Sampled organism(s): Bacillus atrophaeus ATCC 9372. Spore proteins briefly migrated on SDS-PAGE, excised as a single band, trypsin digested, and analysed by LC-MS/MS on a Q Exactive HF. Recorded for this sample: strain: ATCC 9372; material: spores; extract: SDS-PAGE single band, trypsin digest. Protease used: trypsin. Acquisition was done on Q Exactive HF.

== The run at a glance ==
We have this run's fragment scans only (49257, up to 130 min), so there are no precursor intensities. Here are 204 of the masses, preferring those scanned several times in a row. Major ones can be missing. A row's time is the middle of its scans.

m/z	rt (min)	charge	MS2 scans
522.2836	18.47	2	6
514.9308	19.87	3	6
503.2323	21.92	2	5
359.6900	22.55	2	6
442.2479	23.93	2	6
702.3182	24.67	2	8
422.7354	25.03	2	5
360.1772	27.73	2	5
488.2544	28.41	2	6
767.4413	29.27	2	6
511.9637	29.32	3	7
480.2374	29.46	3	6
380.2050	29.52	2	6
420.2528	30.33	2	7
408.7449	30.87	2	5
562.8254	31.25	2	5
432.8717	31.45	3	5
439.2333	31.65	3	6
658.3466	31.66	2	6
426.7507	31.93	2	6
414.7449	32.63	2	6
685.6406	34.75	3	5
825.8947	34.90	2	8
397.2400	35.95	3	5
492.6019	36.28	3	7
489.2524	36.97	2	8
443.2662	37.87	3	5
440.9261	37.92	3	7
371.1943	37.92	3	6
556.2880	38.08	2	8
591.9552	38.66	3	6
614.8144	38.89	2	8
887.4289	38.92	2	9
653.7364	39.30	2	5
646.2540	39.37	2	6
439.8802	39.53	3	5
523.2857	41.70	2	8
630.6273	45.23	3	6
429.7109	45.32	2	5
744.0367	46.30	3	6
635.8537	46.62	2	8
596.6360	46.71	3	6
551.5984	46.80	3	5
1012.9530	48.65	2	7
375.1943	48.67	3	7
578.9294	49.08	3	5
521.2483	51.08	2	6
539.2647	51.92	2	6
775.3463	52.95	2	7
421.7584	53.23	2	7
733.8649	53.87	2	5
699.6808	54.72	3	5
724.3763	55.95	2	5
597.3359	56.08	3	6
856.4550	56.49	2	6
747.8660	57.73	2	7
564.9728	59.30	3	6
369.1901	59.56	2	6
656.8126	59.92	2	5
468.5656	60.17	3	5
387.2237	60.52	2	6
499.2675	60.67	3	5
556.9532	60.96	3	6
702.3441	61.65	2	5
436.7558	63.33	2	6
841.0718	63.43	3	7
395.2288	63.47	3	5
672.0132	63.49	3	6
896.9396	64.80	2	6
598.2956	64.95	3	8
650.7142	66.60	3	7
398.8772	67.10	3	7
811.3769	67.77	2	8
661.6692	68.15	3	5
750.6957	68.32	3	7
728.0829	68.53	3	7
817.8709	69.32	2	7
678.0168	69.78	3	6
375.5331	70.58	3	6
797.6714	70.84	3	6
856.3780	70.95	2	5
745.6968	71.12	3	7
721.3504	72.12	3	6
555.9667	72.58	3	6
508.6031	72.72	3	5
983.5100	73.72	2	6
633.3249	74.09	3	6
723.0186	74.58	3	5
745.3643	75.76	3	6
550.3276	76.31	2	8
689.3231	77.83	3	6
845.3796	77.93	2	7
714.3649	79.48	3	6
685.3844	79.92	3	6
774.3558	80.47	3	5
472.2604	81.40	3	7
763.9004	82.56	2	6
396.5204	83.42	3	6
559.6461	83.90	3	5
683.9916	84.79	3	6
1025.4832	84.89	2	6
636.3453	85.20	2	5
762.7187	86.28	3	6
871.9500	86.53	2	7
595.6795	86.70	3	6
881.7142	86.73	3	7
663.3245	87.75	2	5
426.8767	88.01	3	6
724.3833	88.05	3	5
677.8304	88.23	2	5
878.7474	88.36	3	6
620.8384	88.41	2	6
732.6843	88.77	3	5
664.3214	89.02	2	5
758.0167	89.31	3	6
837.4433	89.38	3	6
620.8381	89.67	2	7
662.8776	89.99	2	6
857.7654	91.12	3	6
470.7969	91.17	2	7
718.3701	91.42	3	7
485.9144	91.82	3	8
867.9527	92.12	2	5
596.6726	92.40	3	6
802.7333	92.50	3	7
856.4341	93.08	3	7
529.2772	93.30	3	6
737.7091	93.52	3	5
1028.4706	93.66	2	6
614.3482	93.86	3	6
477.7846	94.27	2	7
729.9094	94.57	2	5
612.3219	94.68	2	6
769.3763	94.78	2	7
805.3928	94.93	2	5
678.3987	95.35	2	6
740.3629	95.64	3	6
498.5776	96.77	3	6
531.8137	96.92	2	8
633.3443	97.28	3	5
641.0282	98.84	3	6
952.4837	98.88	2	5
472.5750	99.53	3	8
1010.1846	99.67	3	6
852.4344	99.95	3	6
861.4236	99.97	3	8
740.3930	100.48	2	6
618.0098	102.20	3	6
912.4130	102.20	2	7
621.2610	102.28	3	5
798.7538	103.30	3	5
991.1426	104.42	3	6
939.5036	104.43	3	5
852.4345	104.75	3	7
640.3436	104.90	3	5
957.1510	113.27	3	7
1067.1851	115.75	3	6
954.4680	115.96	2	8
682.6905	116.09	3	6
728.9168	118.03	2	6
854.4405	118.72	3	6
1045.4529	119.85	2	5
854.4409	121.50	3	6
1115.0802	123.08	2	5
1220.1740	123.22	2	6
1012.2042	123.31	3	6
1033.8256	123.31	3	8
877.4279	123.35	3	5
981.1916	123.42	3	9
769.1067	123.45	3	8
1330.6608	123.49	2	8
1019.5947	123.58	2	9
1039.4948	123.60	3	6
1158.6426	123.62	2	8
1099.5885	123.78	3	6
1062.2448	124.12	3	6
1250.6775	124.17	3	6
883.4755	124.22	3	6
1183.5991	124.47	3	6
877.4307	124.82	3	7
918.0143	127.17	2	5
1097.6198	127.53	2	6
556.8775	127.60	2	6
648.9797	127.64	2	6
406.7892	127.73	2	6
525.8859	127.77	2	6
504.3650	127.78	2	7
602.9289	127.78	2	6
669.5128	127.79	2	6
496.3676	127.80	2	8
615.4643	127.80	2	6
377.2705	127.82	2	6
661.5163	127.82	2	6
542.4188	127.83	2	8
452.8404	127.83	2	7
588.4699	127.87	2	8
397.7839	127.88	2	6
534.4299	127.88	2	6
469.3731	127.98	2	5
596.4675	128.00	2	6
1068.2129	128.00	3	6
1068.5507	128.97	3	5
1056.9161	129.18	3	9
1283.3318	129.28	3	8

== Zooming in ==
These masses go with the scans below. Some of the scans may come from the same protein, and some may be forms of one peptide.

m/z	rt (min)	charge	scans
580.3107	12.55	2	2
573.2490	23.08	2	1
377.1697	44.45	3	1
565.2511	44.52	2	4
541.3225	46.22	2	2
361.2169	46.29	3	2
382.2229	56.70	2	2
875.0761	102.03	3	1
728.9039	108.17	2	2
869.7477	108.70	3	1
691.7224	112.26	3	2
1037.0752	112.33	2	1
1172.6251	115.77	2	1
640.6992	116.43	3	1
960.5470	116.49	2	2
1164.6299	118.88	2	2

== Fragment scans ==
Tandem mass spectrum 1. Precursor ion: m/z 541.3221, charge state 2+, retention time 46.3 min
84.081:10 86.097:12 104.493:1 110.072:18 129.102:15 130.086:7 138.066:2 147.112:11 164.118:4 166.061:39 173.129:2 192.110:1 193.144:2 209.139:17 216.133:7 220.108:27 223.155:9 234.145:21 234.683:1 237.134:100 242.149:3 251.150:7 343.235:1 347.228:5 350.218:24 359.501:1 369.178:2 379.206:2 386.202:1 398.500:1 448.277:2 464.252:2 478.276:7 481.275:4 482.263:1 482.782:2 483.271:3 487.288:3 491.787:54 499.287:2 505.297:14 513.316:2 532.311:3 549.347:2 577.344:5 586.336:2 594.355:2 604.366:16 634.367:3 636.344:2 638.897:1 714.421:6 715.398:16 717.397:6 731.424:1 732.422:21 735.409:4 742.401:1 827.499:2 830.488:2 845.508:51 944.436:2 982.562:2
What it could be:
1. VHIQVGTLSK	99%
Protein: 8-amino-7-ketopelargonate synthase (BATR1942_06300, A0ABM5LWI7)
Assigned peaks: 237.134 (b2); 491.787 (y9^2+); 845.508 (y8); 350.218 (b3); 234.145 (y2); 732.422 (y7); 110.072 (imm(H)); 209.139 (a2); 604.366 (y6); 715.398 (y7-17); 129.102 (y1-18); 505.297 (y5); 86.097 (imm(L/I)); 147.112 (y1); 84.081 (imm(K-17)); 223.155 (int(HI-28)); 251.150 (int(HI)); 478.276 (b4); 130.086 (y1-17); 216.133 (y2-18); 717.397 (b7-18); 347.228 (y3); 577.344 (b5); 735.409 (b7); 242.149 (int(IQ)); 532.311 (parent-18^2+); 487.288 (y5-18); 634.367 (b6); 483.271 (y9-17^2+); 448.277 (y4); 827.499 (y8-18); 830.488 (b8-18); 379.206 (int(HIQ)); 482.782 (y9-18^2+); 982.562 (y9); 549.347 (a5); 386.202 (int(QVGT))

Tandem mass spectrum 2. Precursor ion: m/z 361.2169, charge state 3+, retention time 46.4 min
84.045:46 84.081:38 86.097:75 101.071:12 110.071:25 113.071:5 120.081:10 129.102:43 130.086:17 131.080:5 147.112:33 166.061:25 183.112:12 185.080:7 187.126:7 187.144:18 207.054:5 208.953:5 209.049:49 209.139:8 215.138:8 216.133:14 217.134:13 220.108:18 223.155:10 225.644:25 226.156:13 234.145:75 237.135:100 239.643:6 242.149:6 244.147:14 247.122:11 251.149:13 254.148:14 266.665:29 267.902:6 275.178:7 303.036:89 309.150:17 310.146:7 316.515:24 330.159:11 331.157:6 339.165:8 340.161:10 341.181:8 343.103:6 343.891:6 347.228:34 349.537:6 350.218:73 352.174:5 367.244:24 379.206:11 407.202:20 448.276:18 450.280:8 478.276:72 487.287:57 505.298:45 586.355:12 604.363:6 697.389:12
The same neutral mass as scan 1, at another charge and at about the same time. Recurring here: scan 1's b3, b4, y1, y2, y3, y4, y5 and y6.
What it could be:
1. VHIQVGTLSK	99%
Protein: 8-amino-7-ketopelargonate synthase (BATR1942_06300, A0ABM5LWI7)
Assigned peaks: 237.135 (b2); 234.145 (y2); 86.097 (imm(L/I)); 350.218 (b3); 478.276 (b4); 487.287 (y5-18); 84.045 (imm(Q-17)); 505.298 (y5); 129.102 (y1-18); 84.081 (imm(K-17)); 347.228 (y3); 147.112 (y1); 110.071 (imm(H)); 448.276 (y4); 187.144 (int(TL-28)); 130.086 (y1-17); 244.147 (y5-18^2+); 216.133 (y2-18); 251.149 (int(HI)); 101.071 (imm(Q)); 586.355 (y6-18); 379.206 (int(HIQ)); 223.155 (int(HI-28)); 215.138 (int(TL)); 209.139 (a2); 450.280 (a4); 604.363 (y6); 239.643 (b4^2+); 242.149 (int(IQ))

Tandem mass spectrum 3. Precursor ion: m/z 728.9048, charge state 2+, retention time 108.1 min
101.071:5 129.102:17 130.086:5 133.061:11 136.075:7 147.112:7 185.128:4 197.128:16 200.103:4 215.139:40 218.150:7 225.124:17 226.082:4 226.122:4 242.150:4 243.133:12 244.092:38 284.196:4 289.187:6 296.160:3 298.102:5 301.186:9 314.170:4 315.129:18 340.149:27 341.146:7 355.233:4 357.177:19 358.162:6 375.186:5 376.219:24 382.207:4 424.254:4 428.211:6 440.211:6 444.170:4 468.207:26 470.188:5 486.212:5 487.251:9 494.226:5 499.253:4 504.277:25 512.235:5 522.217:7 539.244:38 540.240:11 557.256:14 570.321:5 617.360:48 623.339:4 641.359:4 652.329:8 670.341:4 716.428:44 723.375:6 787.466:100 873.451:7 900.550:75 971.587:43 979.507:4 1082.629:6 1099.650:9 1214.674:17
What it could be:
1. ELDQALAVIQSAAK	99%
Protein: 8-amino-7-ketopelargonate synthase (BATR1942_06300, A0ABM5LWI7)
Assigned peaks: 787.466 (y8); 900.550 (y9); 617.360 (y6); 716.428 (y7); 971.587 (y10); 215.139 (a2); 539.244 (b5-18); 244.092 (int(DQ)); 340.149 (b3-18); 468.207 (b4-18); 504.277 (y5); 376.219 (y4); 357.177 (int(LDQ)); 315.129 (int(DQA)); 225.124 (b2-18); 1214.674 (y12); 129.102 (y1-18); 557.256 (b5); 243.133 (b2); 1099.650 (y11); 487.251 (y5-17); 652.329 (b6-18); 218.150 (y2); 147.112 (y1); 358.162 (b3); 428.211 (int(LDQA)); 289.187 (y3); 1082.629 (y11-17); 101.071 (imm(Q)); 130.086 (y1-17); 355.233 (int(ALAV)); 185.128 (int(AL)); 670.341 (b6); 200.103 (int(QA)); 284.196 (int(LAV)); 242.150 (int(IQ))

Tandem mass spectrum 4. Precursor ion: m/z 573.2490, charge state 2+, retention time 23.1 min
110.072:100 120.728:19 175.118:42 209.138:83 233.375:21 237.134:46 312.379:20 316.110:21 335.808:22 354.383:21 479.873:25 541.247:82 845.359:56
What it could be:
1. HVDM(+15.99)DDLER	90%
Protein: 8-amino-7-ketopelargonate synthase (BATR1942_06300, A0ABM5LWI7)
Assigned peaks: 110.072 (imm(H)); 209.138 (a2); 541.247 (parent-64^2+); 845.359 (y7-64); 237.134 (b2); 175.118 (y1)

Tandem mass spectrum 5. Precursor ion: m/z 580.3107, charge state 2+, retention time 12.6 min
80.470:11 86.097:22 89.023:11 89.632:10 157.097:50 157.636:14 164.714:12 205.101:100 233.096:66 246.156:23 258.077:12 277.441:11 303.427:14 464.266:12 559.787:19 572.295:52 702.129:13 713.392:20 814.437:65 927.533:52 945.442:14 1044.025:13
What it could be:
1. TMITAEHTKK	90%
Protein: 8-amino-7-ketopelargonate synthase (BATR1942_06300, A0ABM5LWI7)
Assigned peaks: 205.101 (a2); 233.096 (b2); 814.437 (y7); 927.533 (y8); 86.097 (imm(L/I)); 713.392 (y6); 464.266 (y8^2+)

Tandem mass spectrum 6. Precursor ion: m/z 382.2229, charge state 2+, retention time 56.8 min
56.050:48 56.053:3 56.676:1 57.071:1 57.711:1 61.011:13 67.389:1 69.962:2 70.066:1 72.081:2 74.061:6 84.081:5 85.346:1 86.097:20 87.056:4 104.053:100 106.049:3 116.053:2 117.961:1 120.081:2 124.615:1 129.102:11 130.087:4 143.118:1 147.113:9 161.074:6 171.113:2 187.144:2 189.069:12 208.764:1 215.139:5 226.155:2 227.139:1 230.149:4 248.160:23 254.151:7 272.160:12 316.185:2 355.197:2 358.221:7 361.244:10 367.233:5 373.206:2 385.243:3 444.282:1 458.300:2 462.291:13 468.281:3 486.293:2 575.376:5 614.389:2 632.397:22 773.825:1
What it could be:
1. MGLTLTK	99%
Protein: 8-amino-7-ketopelargonate synthase (BATR1942_06300, A0ABM5LWI7)
Assigned peaks: 104.053 (imm(M)); 248.160 (y2); 632.397 (y6); 86.097 (imm(L/I)); 462.291 (y4); 189.069 (b2); 272.160 (int(GLT)); 129.102 (y1-18); 361.244 (y3); 147.113 (y1); 254.151 (int(GLT-18)); 161.074 (a2); 74.061 (imm(T)); 215.139 (int(LT)); 84.081 (imm(K-17)); 575.376 (y5); 230.149 (y2-18); 130.087 (y1-17); 385.243 (int(GLTL)); 614.389 (y6-18); 171.113 (int(GL)); 187.144 (int(LT-28)); 316.185 (int(TLT)); 444.282 (y4-18); 143.118 (int(GL-28))

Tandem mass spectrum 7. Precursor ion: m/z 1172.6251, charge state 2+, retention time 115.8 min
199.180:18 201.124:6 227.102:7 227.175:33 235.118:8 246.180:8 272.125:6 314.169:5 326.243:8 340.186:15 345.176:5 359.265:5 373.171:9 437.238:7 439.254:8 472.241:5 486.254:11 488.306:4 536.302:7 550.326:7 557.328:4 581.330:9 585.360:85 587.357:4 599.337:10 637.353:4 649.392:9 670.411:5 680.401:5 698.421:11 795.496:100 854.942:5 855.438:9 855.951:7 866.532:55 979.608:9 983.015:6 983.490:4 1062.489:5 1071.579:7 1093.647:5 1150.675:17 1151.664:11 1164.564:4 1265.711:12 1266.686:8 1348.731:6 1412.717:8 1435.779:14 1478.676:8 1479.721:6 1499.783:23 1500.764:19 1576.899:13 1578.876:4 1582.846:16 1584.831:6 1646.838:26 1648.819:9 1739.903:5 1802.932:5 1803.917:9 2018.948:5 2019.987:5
What it could be:
1. LIVTDGVFSM(+15.99)DGNIAPLPEIVK	99%
Protein: 8-amino-7-ketopelargonate synthase (BATR1942_06300, A0ABM5LWI7)
Assigned peaks: 795.496 (y7); 585.360 (y5); 866.532 (y8); 227.175 (b2); 1499.783 (y14); 199.180 (a2); 1150.675 (y11); 1582.846 (y15-64); 340.186 (int(LPE)); 1435.779 (y14-64); 1265.711 (y12); 599.337 (b6); 649.392 (int(PLPEIV)); 581.330 (b6-18); 979.608 (y9); 373.171 (int(VTDG)); 326.243 (b3); 246.180 (y2); 439.254 (int(PEIV)); 550.326 (int(PLPEI)); 227.102 (int(PE)); 437.238 (int(PLPE)); 201.124 (int(VT)); 272.125 (int(DGV)); 359.265 (y3); 680.401 (b7-18); 1802.932 (y17); 1093.647 (y10); 488.306 (y4)

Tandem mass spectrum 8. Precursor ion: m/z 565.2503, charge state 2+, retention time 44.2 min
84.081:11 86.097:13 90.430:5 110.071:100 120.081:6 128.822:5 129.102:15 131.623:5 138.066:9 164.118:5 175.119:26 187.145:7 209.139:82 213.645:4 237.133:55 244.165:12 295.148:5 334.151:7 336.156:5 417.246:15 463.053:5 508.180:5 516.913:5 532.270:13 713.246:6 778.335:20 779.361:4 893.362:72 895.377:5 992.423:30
What it could be:
1. HVDMDDLER	99%
Protein: 8-amino-7-ketopelargonate synthase (BATR1942_06300, A0ABM5LWI7)
Assigned peaks: 110.071 (imm(H)); 209.139 (a2); 893.362 (y7); 237.133 (b2); 992.423 (y8); 175.119 (y1); 778.335 (y6); 417.246 (y3); 532.270 (y4); 86.097 (imm(L/I)); 334.151 (b3-18); 713.246 (b6)

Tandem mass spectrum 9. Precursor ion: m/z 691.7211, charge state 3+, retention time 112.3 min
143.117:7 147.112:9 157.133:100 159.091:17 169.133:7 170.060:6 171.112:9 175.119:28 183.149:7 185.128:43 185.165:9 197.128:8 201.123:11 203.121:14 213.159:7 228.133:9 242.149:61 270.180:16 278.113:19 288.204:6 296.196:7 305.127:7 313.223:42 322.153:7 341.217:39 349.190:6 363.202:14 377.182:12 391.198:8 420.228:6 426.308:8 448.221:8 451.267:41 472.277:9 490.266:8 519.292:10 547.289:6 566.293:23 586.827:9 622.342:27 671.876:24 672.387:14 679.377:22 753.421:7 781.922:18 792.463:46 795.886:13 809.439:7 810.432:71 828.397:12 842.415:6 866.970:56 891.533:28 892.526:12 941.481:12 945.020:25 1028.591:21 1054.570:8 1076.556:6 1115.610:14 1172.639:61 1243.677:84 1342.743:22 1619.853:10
What it could be:
1. AIGVLGGYVAGSHVLIDYLR	99%
Protein: 8-amino-7-ketopelargonate synthase (BATR1942_06300, A0ABM5LWI7)
Assigned peaks: 157.133 (a2); 1243.677 (y11); 810.432 (y15^2+); 1172.639 (y10); 242.149 (b3); 866.970 (y16^2+); 792.463 (y6); 185.128 (b2); 313.223 (a4); 451.267 (y3); 341.217 (b4); 891.533 (y7); 175.119 (y1); 622.342 (y11^2+); 945.020 (y18^2+); 671.876 (y12^2+); 566.293 (y4); 1342.743 (y12); 679.377 (y5); 1028.591 (y8); 278.113 (int(GGY)); 781.922 (y14^2+); 270.180 (int(IGV)); 1115.610 (y9); 377.182 (int(GGYV)); 1619.853 (y15); 171.112 (int(IG)); 185.165 (int(VL-28)); 586.827 (y10^2+); 228.133 (int(LGG)); 391.198 (int(LGGY)); 143.117 (int(IG-28)); 753.421 (y13^2+); 213.159 (int(VL)); 288.204 (y2)

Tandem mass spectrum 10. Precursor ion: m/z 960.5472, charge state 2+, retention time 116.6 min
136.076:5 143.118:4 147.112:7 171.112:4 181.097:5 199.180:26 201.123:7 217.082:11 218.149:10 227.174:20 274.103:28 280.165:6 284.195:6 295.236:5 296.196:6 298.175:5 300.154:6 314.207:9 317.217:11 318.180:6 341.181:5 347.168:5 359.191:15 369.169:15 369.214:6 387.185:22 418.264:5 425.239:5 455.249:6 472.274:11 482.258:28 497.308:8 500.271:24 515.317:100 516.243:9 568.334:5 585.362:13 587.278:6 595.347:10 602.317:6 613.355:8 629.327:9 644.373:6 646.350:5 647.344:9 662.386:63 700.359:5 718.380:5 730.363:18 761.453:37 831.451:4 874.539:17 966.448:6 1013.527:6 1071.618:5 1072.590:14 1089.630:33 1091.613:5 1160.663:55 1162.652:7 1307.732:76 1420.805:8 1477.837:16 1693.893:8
What it could be:
1. LLSEGIFAQSIVFPTVAK	99%
Protein: 8-amino-7-ketopelargonate synthase (BATR1942_06300, A0ABM5LWI7)
Assigned peaks: 515.317 (y5); 1307.732 (y12); 662.386 (y6); 1160.663 (y11); 761.453 (y7); 1089.630 (y10); 274.103 (int(SEG)); 482.258 (b5-18); 199.180 (a2); 500.271 (b5); 387.185 (int(LSEG)); 227.174 (b2); 874.539 (y8); 1477.837 (y14); 1072.590 (y10-17); 585.362 (a6); 217.082 (int(SE)); 317.217 (y3); 472.274 (a5); 218.149 (y2); 595.347 (b6-18); 314.207 (b3); 613.355 (b6); 497.308 (y5-18); 1693.893 (y16); 1420.805 (y13); 201.123 (y2-17); 147.112 (y1); 296.196 (b3-18); 369.214 (int(PTVA)); 280.165 (int(PTV-18)); 644.373 (y6-18); 318.180 (int(GIF)); 300.154 (int(EGI)); 425.239 (b4-18); 347.168 (int(FAQ)); 298.175 (int(PTV)); 418.264 (y4); 1071.618 (y10-18); 143.118 (int(GI-28)); 831.451 (b8); 171.112 (int(GI))

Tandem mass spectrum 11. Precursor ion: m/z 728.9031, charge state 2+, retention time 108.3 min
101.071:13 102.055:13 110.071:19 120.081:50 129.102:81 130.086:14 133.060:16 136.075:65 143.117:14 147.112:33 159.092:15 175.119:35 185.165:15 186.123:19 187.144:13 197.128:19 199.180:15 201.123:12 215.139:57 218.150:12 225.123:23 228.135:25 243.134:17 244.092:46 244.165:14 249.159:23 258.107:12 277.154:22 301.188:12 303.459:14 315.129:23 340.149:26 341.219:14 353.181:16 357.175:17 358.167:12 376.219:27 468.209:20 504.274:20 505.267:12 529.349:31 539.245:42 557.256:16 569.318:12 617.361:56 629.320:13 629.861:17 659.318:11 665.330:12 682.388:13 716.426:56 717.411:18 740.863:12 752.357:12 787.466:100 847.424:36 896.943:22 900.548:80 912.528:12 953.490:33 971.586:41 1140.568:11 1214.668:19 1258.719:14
The same precursor as scan 3 and at about the same time. Shared peaks include scan 3's y4, y5, y6, y7, y8, y9, y10 and y12.
What it could be:
1. ELDQALAVIQSAAK	99%
Protein: 8-amino-7-ketopelargonate synthase (BATR1942_06300, A0ABM5LWI7)
Assigned peaks: 787.466 (y8); 129.102 (y1-18); 900.548 (y9); 215.139 (a2); 716.426 (y7); 617.361 (y6); 244.092 (int(DQ)); 539.245 (b5-18); 971.586 (y10); 147.112 (y1); 376.219 (y4); 340.149 (b3-18); 225.123 (b2-18); 315.129 (int(DQA)); 504.274 (y5); 468.209 (b4-18); 1214.668 (y12); 243.134 (b2); 357.175 (int(LDQ)); 557.256 (b5); 341.219 (int(VIQ)); 130.086 (y1-17); 101.071 (imm(Q)); 102.055 (a1); 358.167 (b3); 218.150 (y2); 201.123 (y2-17)

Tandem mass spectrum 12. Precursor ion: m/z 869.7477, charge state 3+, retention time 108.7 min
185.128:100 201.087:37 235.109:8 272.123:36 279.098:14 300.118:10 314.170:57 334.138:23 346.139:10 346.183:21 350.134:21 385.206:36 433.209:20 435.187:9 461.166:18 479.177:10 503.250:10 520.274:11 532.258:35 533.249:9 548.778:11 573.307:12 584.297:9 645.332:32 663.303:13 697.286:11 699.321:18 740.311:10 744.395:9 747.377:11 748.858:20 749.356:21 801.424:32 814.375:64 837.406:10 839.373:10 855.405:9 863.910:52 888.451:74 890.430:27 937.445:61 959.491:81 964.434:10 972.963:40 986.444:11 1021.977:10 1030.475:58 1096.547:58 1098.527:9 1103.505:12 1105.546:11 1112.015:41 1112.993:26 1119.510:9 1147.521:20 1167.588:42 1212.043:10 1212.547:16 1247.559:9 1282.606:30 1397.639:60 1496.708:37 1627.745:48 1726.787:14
What it could be:
1. LAEAYDAFVMVDDAHASGVLGENGR	99%
Protein: 8-amino-7-ketopelargonate synthase (BATR1942_06300, A0ABM5LWI7)
Assigned peaks: 185.128 (b2); 959.491 (y10); 888.451 (y9); 814.375 (y16^2+); 937.445 (y18^2+); 1397.639 (y14); 1030.475 (y20^2+); 1096.547 (y11); 314.170 (b3); 863.910 (y17^2+); 1627.745 (y16); 1167.588 (y12); 1112.015 (y21^2+); 972.963 (y19^2+); 1496.708 (y15); 201.087 (int(AE)); 272.123 (int(AEA)); 385.206 (b4); 801.424 (y8); 645.332 (y6); 1282.606 (y13); 334.138 (int(DAF)); 350.134 (int(AYD)); 749.356 (y15^2+ isotope); 346.183 (y3); 748.858 (y15^2+); 1147.521 (y22^2+); 433.209 (int(DAFV)); 699.321 (y14^2+); 461.166 (int(MVDD)); 1212.547 (y23^2+ isotope); 279.098 (int(YD)); 663.303 (b6); 1103.505 (y21-17^2+); 548.778 (y11^2+); 346.139 (int(MVD)); 479.177 (int(EAYD)); 1212.043 (y23^2+); 1247.559 (y24^2+); 744.395 (y7); 435.187 (int(AEAY)); 584.297 (y12^2+); 855.405 (y17-17^2+); 235.109 (int(AY))

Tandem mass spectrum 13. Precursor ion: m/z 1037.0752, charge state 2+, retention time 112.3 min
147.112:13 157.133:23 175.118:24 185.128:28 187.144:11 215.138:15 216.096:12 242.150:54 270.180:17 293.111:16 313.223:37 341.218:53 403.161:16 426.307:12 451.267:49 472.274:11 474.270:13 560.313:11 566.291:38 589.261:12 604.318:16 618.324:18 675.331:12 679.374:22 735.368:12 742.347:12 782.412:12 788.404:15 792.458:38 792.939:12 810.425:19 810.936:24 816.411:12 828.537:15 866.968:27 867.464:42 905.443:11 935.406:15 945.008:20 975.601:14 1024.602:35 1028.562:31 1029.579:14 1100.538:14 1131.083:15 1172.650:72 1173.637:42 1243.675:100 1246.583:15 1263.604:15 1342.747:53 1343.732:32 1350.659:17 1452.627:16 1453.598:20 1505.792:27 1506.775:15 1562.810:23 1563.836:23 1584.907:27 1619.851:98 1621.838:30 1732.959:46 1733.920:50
Same neutral mass as scan 9, at another charge and at about the same time. Shared peaks include scan 9's y6, y10, y11, y12, y15, y15^2+, y16^2+ and y18^2+.
What it could be:
1. AIGVLGGYVAGSHVLIDYLR	99%
Protein: 8-amino-7-ketopelargonate synthase (BATR1942_06300, A0ABM5LWI7)
Assigned peaks: 1243.675 (y11); 1619.851 (y15); 1172.650 (y10); 242.150 (b3); 341.218 (b4); 1342.747 (y12); 451.267 (y3); 1732.959 (y16); 867.464 (y16^2+ isotope); 566.291 (y4); 792.458 (y6); 1028.562 (parent-17^2+); 185.128 (b2); 866.968 (y16^2+); 1505.792 (y13); 175.118 (y1); 157.133 (a2); 1562.810 (y14); 679.374 (y5); 945.008 (y18^2+); 810.425 (y15^2+); 270.180 (int(IGV)); 216.096 (int(AGS))
Probably co-isolated: KLALVFGVFPESGQNATSTDQMLDDAVQK (3+, m/z 1037.19): 147.112 (y1); 313.223 (b3); 426.307 (b4); 675.331 (y6); 828.537 (b8); 975.601 (b9)

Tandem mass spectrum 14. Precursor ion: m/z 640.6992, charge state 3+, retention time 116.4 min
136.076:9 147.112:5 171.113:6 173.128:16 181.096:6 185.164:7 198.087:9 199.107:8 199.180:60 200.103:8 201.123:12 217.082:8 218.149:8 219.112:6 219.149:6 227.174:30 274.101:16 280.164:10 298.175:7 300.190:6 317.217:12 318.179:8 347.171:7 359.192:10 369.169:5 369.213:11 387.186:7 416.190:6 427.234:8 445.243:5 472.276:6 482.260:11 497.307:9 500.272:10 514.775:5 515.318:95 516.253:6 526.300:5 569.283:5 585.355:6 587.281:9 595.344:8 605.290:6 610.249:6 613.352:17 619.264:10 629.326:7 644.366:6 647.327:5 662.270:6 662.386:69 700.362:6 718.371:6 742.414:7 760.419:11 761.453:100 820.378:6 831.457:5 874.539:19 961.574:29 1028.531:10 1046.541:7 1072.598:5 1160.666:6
Same neutral mass as scan 10, in a different charge state and at about the same time. Shared peaks include scan 10's y1, y2, y3, y5, y6, y7, y8 and y11.
What it could be:
1. LLSEGIFAQSIVFPTVAK	99%
Protein: 8-amino-7-ketopelargonate synthase (BATR1942_06300, A0ABM5LWI7)
Assigned peaks: 761.453 (y7); 515.318 (y5); 662.386 (y6); 199.180 (a2); 227.174 (b2); 961.574 (y9); 874.539 (y8); 613.352 (b6); 274.101 (int(SEG)); 317.217 (y3); 201.123 (y2-17); 482.260 (b5-18); 760.419 (b7); 369.213 (int(PTVA)); 280.164 (int(PTV-18)); 1028.531 (b10-18); 500.272 (b5); 497.307 (y5-18); 218.149 (y2); 200.103 (int(AQ)); 595.344 (b6-18); 217.082 (int(SE)); 318.179 (int(GIF)); 199.107 (int(PT)); 298.175 (int(PTV)); 742.414 (b7-18); 347.171 (int(FAQ)); 1046.541 (b10); 387.186 (int(LSEG)); 585.355 (a6); 1160.666 (y11); 171.113 (int(GI)); 181.096 (int(PT-18)); 472.276 (y9-18^2+); 219.112 (int(FA)); 300.190 (y3-17); 644.366 (y6-18); 1072.598 (y10-17); 147.112 (y1); 445.243 (int(VFPT)); 831.457 (b8)

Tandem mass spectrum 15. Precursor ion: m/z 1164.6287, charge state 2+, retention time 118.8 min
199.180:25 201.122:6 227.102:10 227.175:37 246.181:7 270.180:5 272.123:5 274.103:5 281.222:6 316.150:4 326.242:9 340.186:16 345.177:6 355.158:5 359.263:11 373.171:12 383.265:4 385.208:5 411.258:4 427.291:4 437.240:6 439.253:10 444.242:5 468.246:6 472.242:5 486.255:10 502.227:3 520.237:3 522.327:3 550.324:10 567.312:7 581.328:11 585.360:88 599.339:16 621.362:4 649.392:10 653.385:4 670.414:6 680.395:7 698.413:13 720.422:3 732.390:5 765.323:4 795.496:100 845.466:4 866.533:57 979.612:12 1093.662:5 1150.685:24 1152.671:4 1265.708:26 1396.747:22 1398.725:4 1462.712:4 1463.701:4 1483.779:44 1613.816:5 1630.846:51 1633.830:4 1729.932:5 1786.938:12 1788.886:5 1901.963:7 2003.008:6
Relative to scan 7, the neutral mass is about 15.99 Da lighter. Shared peaks include scan 7's y3, y5, y7, y8, y9, y10, y11 and y12. Moved by the same mass: scan 7's y14 to 1483.779, y17 to 1786.938.
What it could be:
1. LIVTDGVFSMDGNIAPLPEIVK	99%
Protein: 8-amino-7-ketopelargonate synthase (BATR1942_06300, A0ABM5LWI7)
Assigned peaks: 795.496 (y7); 585.360 (y5); 866.533 (y8); 1483.779 (y14); 227.175 (b2); 1265.708 (y12); 199.180 (a2); 1150.685 (y11); 1396.747 (y13); 599.339 (b6); 340.186 (int(LPE)); 698.413 (b7); 373.171 (int(VTDG)); 1786.938 (y17); 979.612 (y9); 581.328 (b6-18); 359.263 (y3); 227.102 (int(PE)); 649.392 (int(PLPEIV)); 550.324 (int(PLPEI)); 439.253 (int(PEIV)); 326.242 (b3); 246.181 (y2); 680.395 (b7-18); 1901.963 (y18); 437.240 (int(PLPE)); 670.414 (a7); 2003.008 (y19); 201.122 (int(VT)); 274.103 (int(TDG)); 1093.662 (y10); 272.123 (int(DGV)); 1462.712 (b14); 316.150 (int(VTD)); 427.291 (b4)

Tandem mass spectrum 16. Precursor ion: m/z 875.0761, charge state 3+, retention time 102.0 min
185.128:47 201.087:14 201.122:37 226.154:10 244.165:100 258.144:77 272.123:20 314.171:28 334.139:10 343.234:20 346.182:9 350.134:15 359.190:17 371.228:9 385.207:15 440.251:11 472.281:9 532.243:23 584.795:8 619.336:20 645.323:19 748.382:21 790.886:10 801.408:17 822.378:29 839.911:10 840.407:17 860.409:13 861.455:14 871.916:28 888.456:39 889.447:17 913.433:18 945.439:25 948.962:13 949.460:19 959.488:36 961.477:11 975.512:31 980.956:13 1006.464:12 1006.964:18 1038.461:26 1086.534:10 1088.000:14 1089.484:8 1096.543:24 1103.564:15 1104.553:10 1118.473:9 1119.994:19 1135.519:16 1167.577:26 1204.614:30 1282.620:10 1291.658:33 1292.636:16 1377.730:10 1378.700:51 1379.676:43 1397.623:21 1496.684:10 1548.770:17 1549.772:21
Relative to scan 12, the neutral mass is about 15.99 Da heavier. The peaks in common include scan 12's y8, y9, y10, y11, y12, y13, y14 and y15. Shifted by that mass, divided by the ion's charge: that scan's y16^2+ to 822.378, y17^2+ to 871.916, y18^2+ to 945.439, y19^2+ to 980.956, y20^2+ to 1038.461.
What it could be:
1. LAEAYDAFVM(+15.99)VDDAHASGVLGENGR	99%
Protein: 8-amino-7-ketopelargonate synthase (BATR1942_06300, A0ABM5LWI7)
Assigned peaks: 185.128 (b2); 888.456 (y9); 959.488 (y10); 822.378 (y16^2+); 871.916 (y17^2+); 314.171 (b3); 1167.577 (y12); 1038.461 (y20^2+); 945.439 (y18^2+); 1096.543 (y11); 532.243 (y5); 1397.623 (y14); 272.123 (int(AEA)); 645.323 (y6); 949.460 (y19-64^2+ isotope); 1119.994 (y21^2+); 913.433 (y18-64^2+); 840.407 (y17-64^2+ isotope); 801.408 (y8); 350.134 (int(AYD)); 385.207 (b4); 1088.000 (y21-64^2+); 980.956 (y19^2+); 948.962 (y19-64^2+); 1282.620 (y13); 334.139 (int(DAF)); 839.911 (y17-64^2+); 1496.684 (y15); 346.182 (y3)
Probably co-isolated: TVGLSSTQNIEFLDPK (2+, m/z 874.96): 201.122 (b2); 244.165 (y2); 258.144 (b3); 359.190 (y3); 371.228 (b4); 748.382 (y6); 975.512 (y8); 1103.564 (y9); 1204.614 (y10)

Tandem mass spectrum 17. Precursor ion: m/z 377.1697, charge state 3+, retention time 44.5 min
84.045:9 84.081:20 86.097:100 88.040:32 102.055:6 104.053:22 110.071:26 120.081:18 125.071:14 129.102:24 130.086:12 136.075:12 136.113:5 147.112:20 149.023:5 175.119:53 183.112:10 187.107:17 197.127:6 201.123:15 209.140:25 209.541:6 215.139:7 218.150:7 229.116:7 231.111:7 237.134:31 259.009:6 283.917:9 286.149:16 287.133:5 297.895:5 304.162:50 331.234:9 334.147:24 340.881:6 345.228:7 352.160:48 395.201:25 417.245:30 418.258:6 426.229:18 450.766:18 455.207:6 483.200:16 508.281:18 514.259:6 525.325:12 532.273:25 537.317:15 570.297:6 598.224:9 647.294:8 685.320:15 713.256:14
The same neutral mass as scan 8, at another charge and at about the same time. Shared peaks include scan 8's b2, b6, y1, y3 and y4.
What it could be:
1. HVDMDDLER	99%
Protein: 8-amino-7-ketopelargonate synthase (BATR1942_06300, A0ABM5LWI7)
Assigned peaks: 86.097 (imm(L/I)); 175.119 (y1); 304.162 (y2); 352.160 (b3); 88.040 (imm(D)); 237.134 (b2); 417.245 (y3); 110.071 (imm(H)); 532.273 (y4); 209.140 (a2); 334.147 (b3-18); 104.053 (imm(M)); 483.200 (b4); 286.149 (y2-18); 201.123 (int(DL-28)); 713.256 (b6); 84.045 (imm(E-18)); 598.224 (b5); 647.294 (y5); 229.116 (int(DL)); 102.055 (imm(E)); 455.207 (a4); 514.259 (y4-18); 287.133 (y2-17)

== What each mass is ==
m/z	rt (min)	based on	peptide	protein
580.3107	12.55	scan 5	TMITAEHTKK	8-amino-7-ketopelargonate synthase (A0ABM5LWI7)
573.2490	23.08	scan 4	HVDM(+15.99)DDLER	8-amino-7-ketopelargonate synthase (A0ABM5LWI7)
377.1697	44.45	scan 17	HVDMDDLER	8-amino-7-ketopelargonate synthase (A0ABM5LWI7)
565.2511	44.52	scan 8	HVDMDDLER	8-amino-7-ketopelargonate synthase (A0ABM5LWI7)
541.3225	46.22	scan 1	VHIQVGTLSK	8-amino-7-ketopelargonate synthase (A0ABM5LWI7)
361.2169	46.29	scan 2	VHIQVGTLSK	8-amino-7-ketopelargonate synthase (A0ABM5LWI7)
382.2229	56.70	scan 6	MGLTLTK	8-amino-7-ketopelargonate synthase (A0ABM5LWI7)
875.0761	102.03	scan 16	LAEAYDAFVM(+15.99)VDDAHASGVLGENGR	8-amino-7-ketopelargonate synthase (A0ABM5LWI7)
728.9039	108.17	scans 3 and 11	ELDQALAVIQSAAK	8-amino-7-ketopelargonate synthase (A0ABM5LWI7)
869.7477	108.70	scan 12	LAEAYDAFVMVDDAHASGVLGENGR	8-amino-7-ketopelargonate synthase (A0ABM5LWI7)
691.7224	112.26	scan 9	AIGVLGGYVAGSHVLIDYLR	8-amino-7-ketopelargonate synthase (A0ABM5LWI7)
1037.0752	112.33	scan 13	AIGVLGGYVAGSHVLIDYLR	8-amino-7-ketopelargonate synthase (A0ABM5LWI7)
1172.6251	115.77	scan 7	LIVTDGVFSM(+15.99)DGNIAPLPEIVK	8-amino-7-ketopelargonate synthase (A0ABM5LWI7)
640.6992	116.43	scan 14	LLSEGIFAQSIVFPTVAK	8-amino-7-ketopelargonate synthase (A0ABM5LWI7)
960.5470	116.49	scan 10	LLSEGIFAQSIVFPTVAK	8-amino-7-ketopelargonate synthase (A0ABM5LWI7)
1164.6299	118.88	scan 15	LIVTDGVFSMDGNIAPLPEIVK	8-amino-7-ketopelargonate synthase (A0ABM5LWI7)

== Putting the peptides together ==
- Scans 1, 2, 3, 4, 5, 6, 7, 8, 9, 10, 11, 12, 13, 14, 15, 16 and 17: 9 peptides of 8-amino-7-ketopelargonate synthase (BATR1942_06300, A0ABM5LWI7). These scans cover residues 152-160, 172-218, 230-259, 310-316, 339-356 and 363-386 of its 391 residues.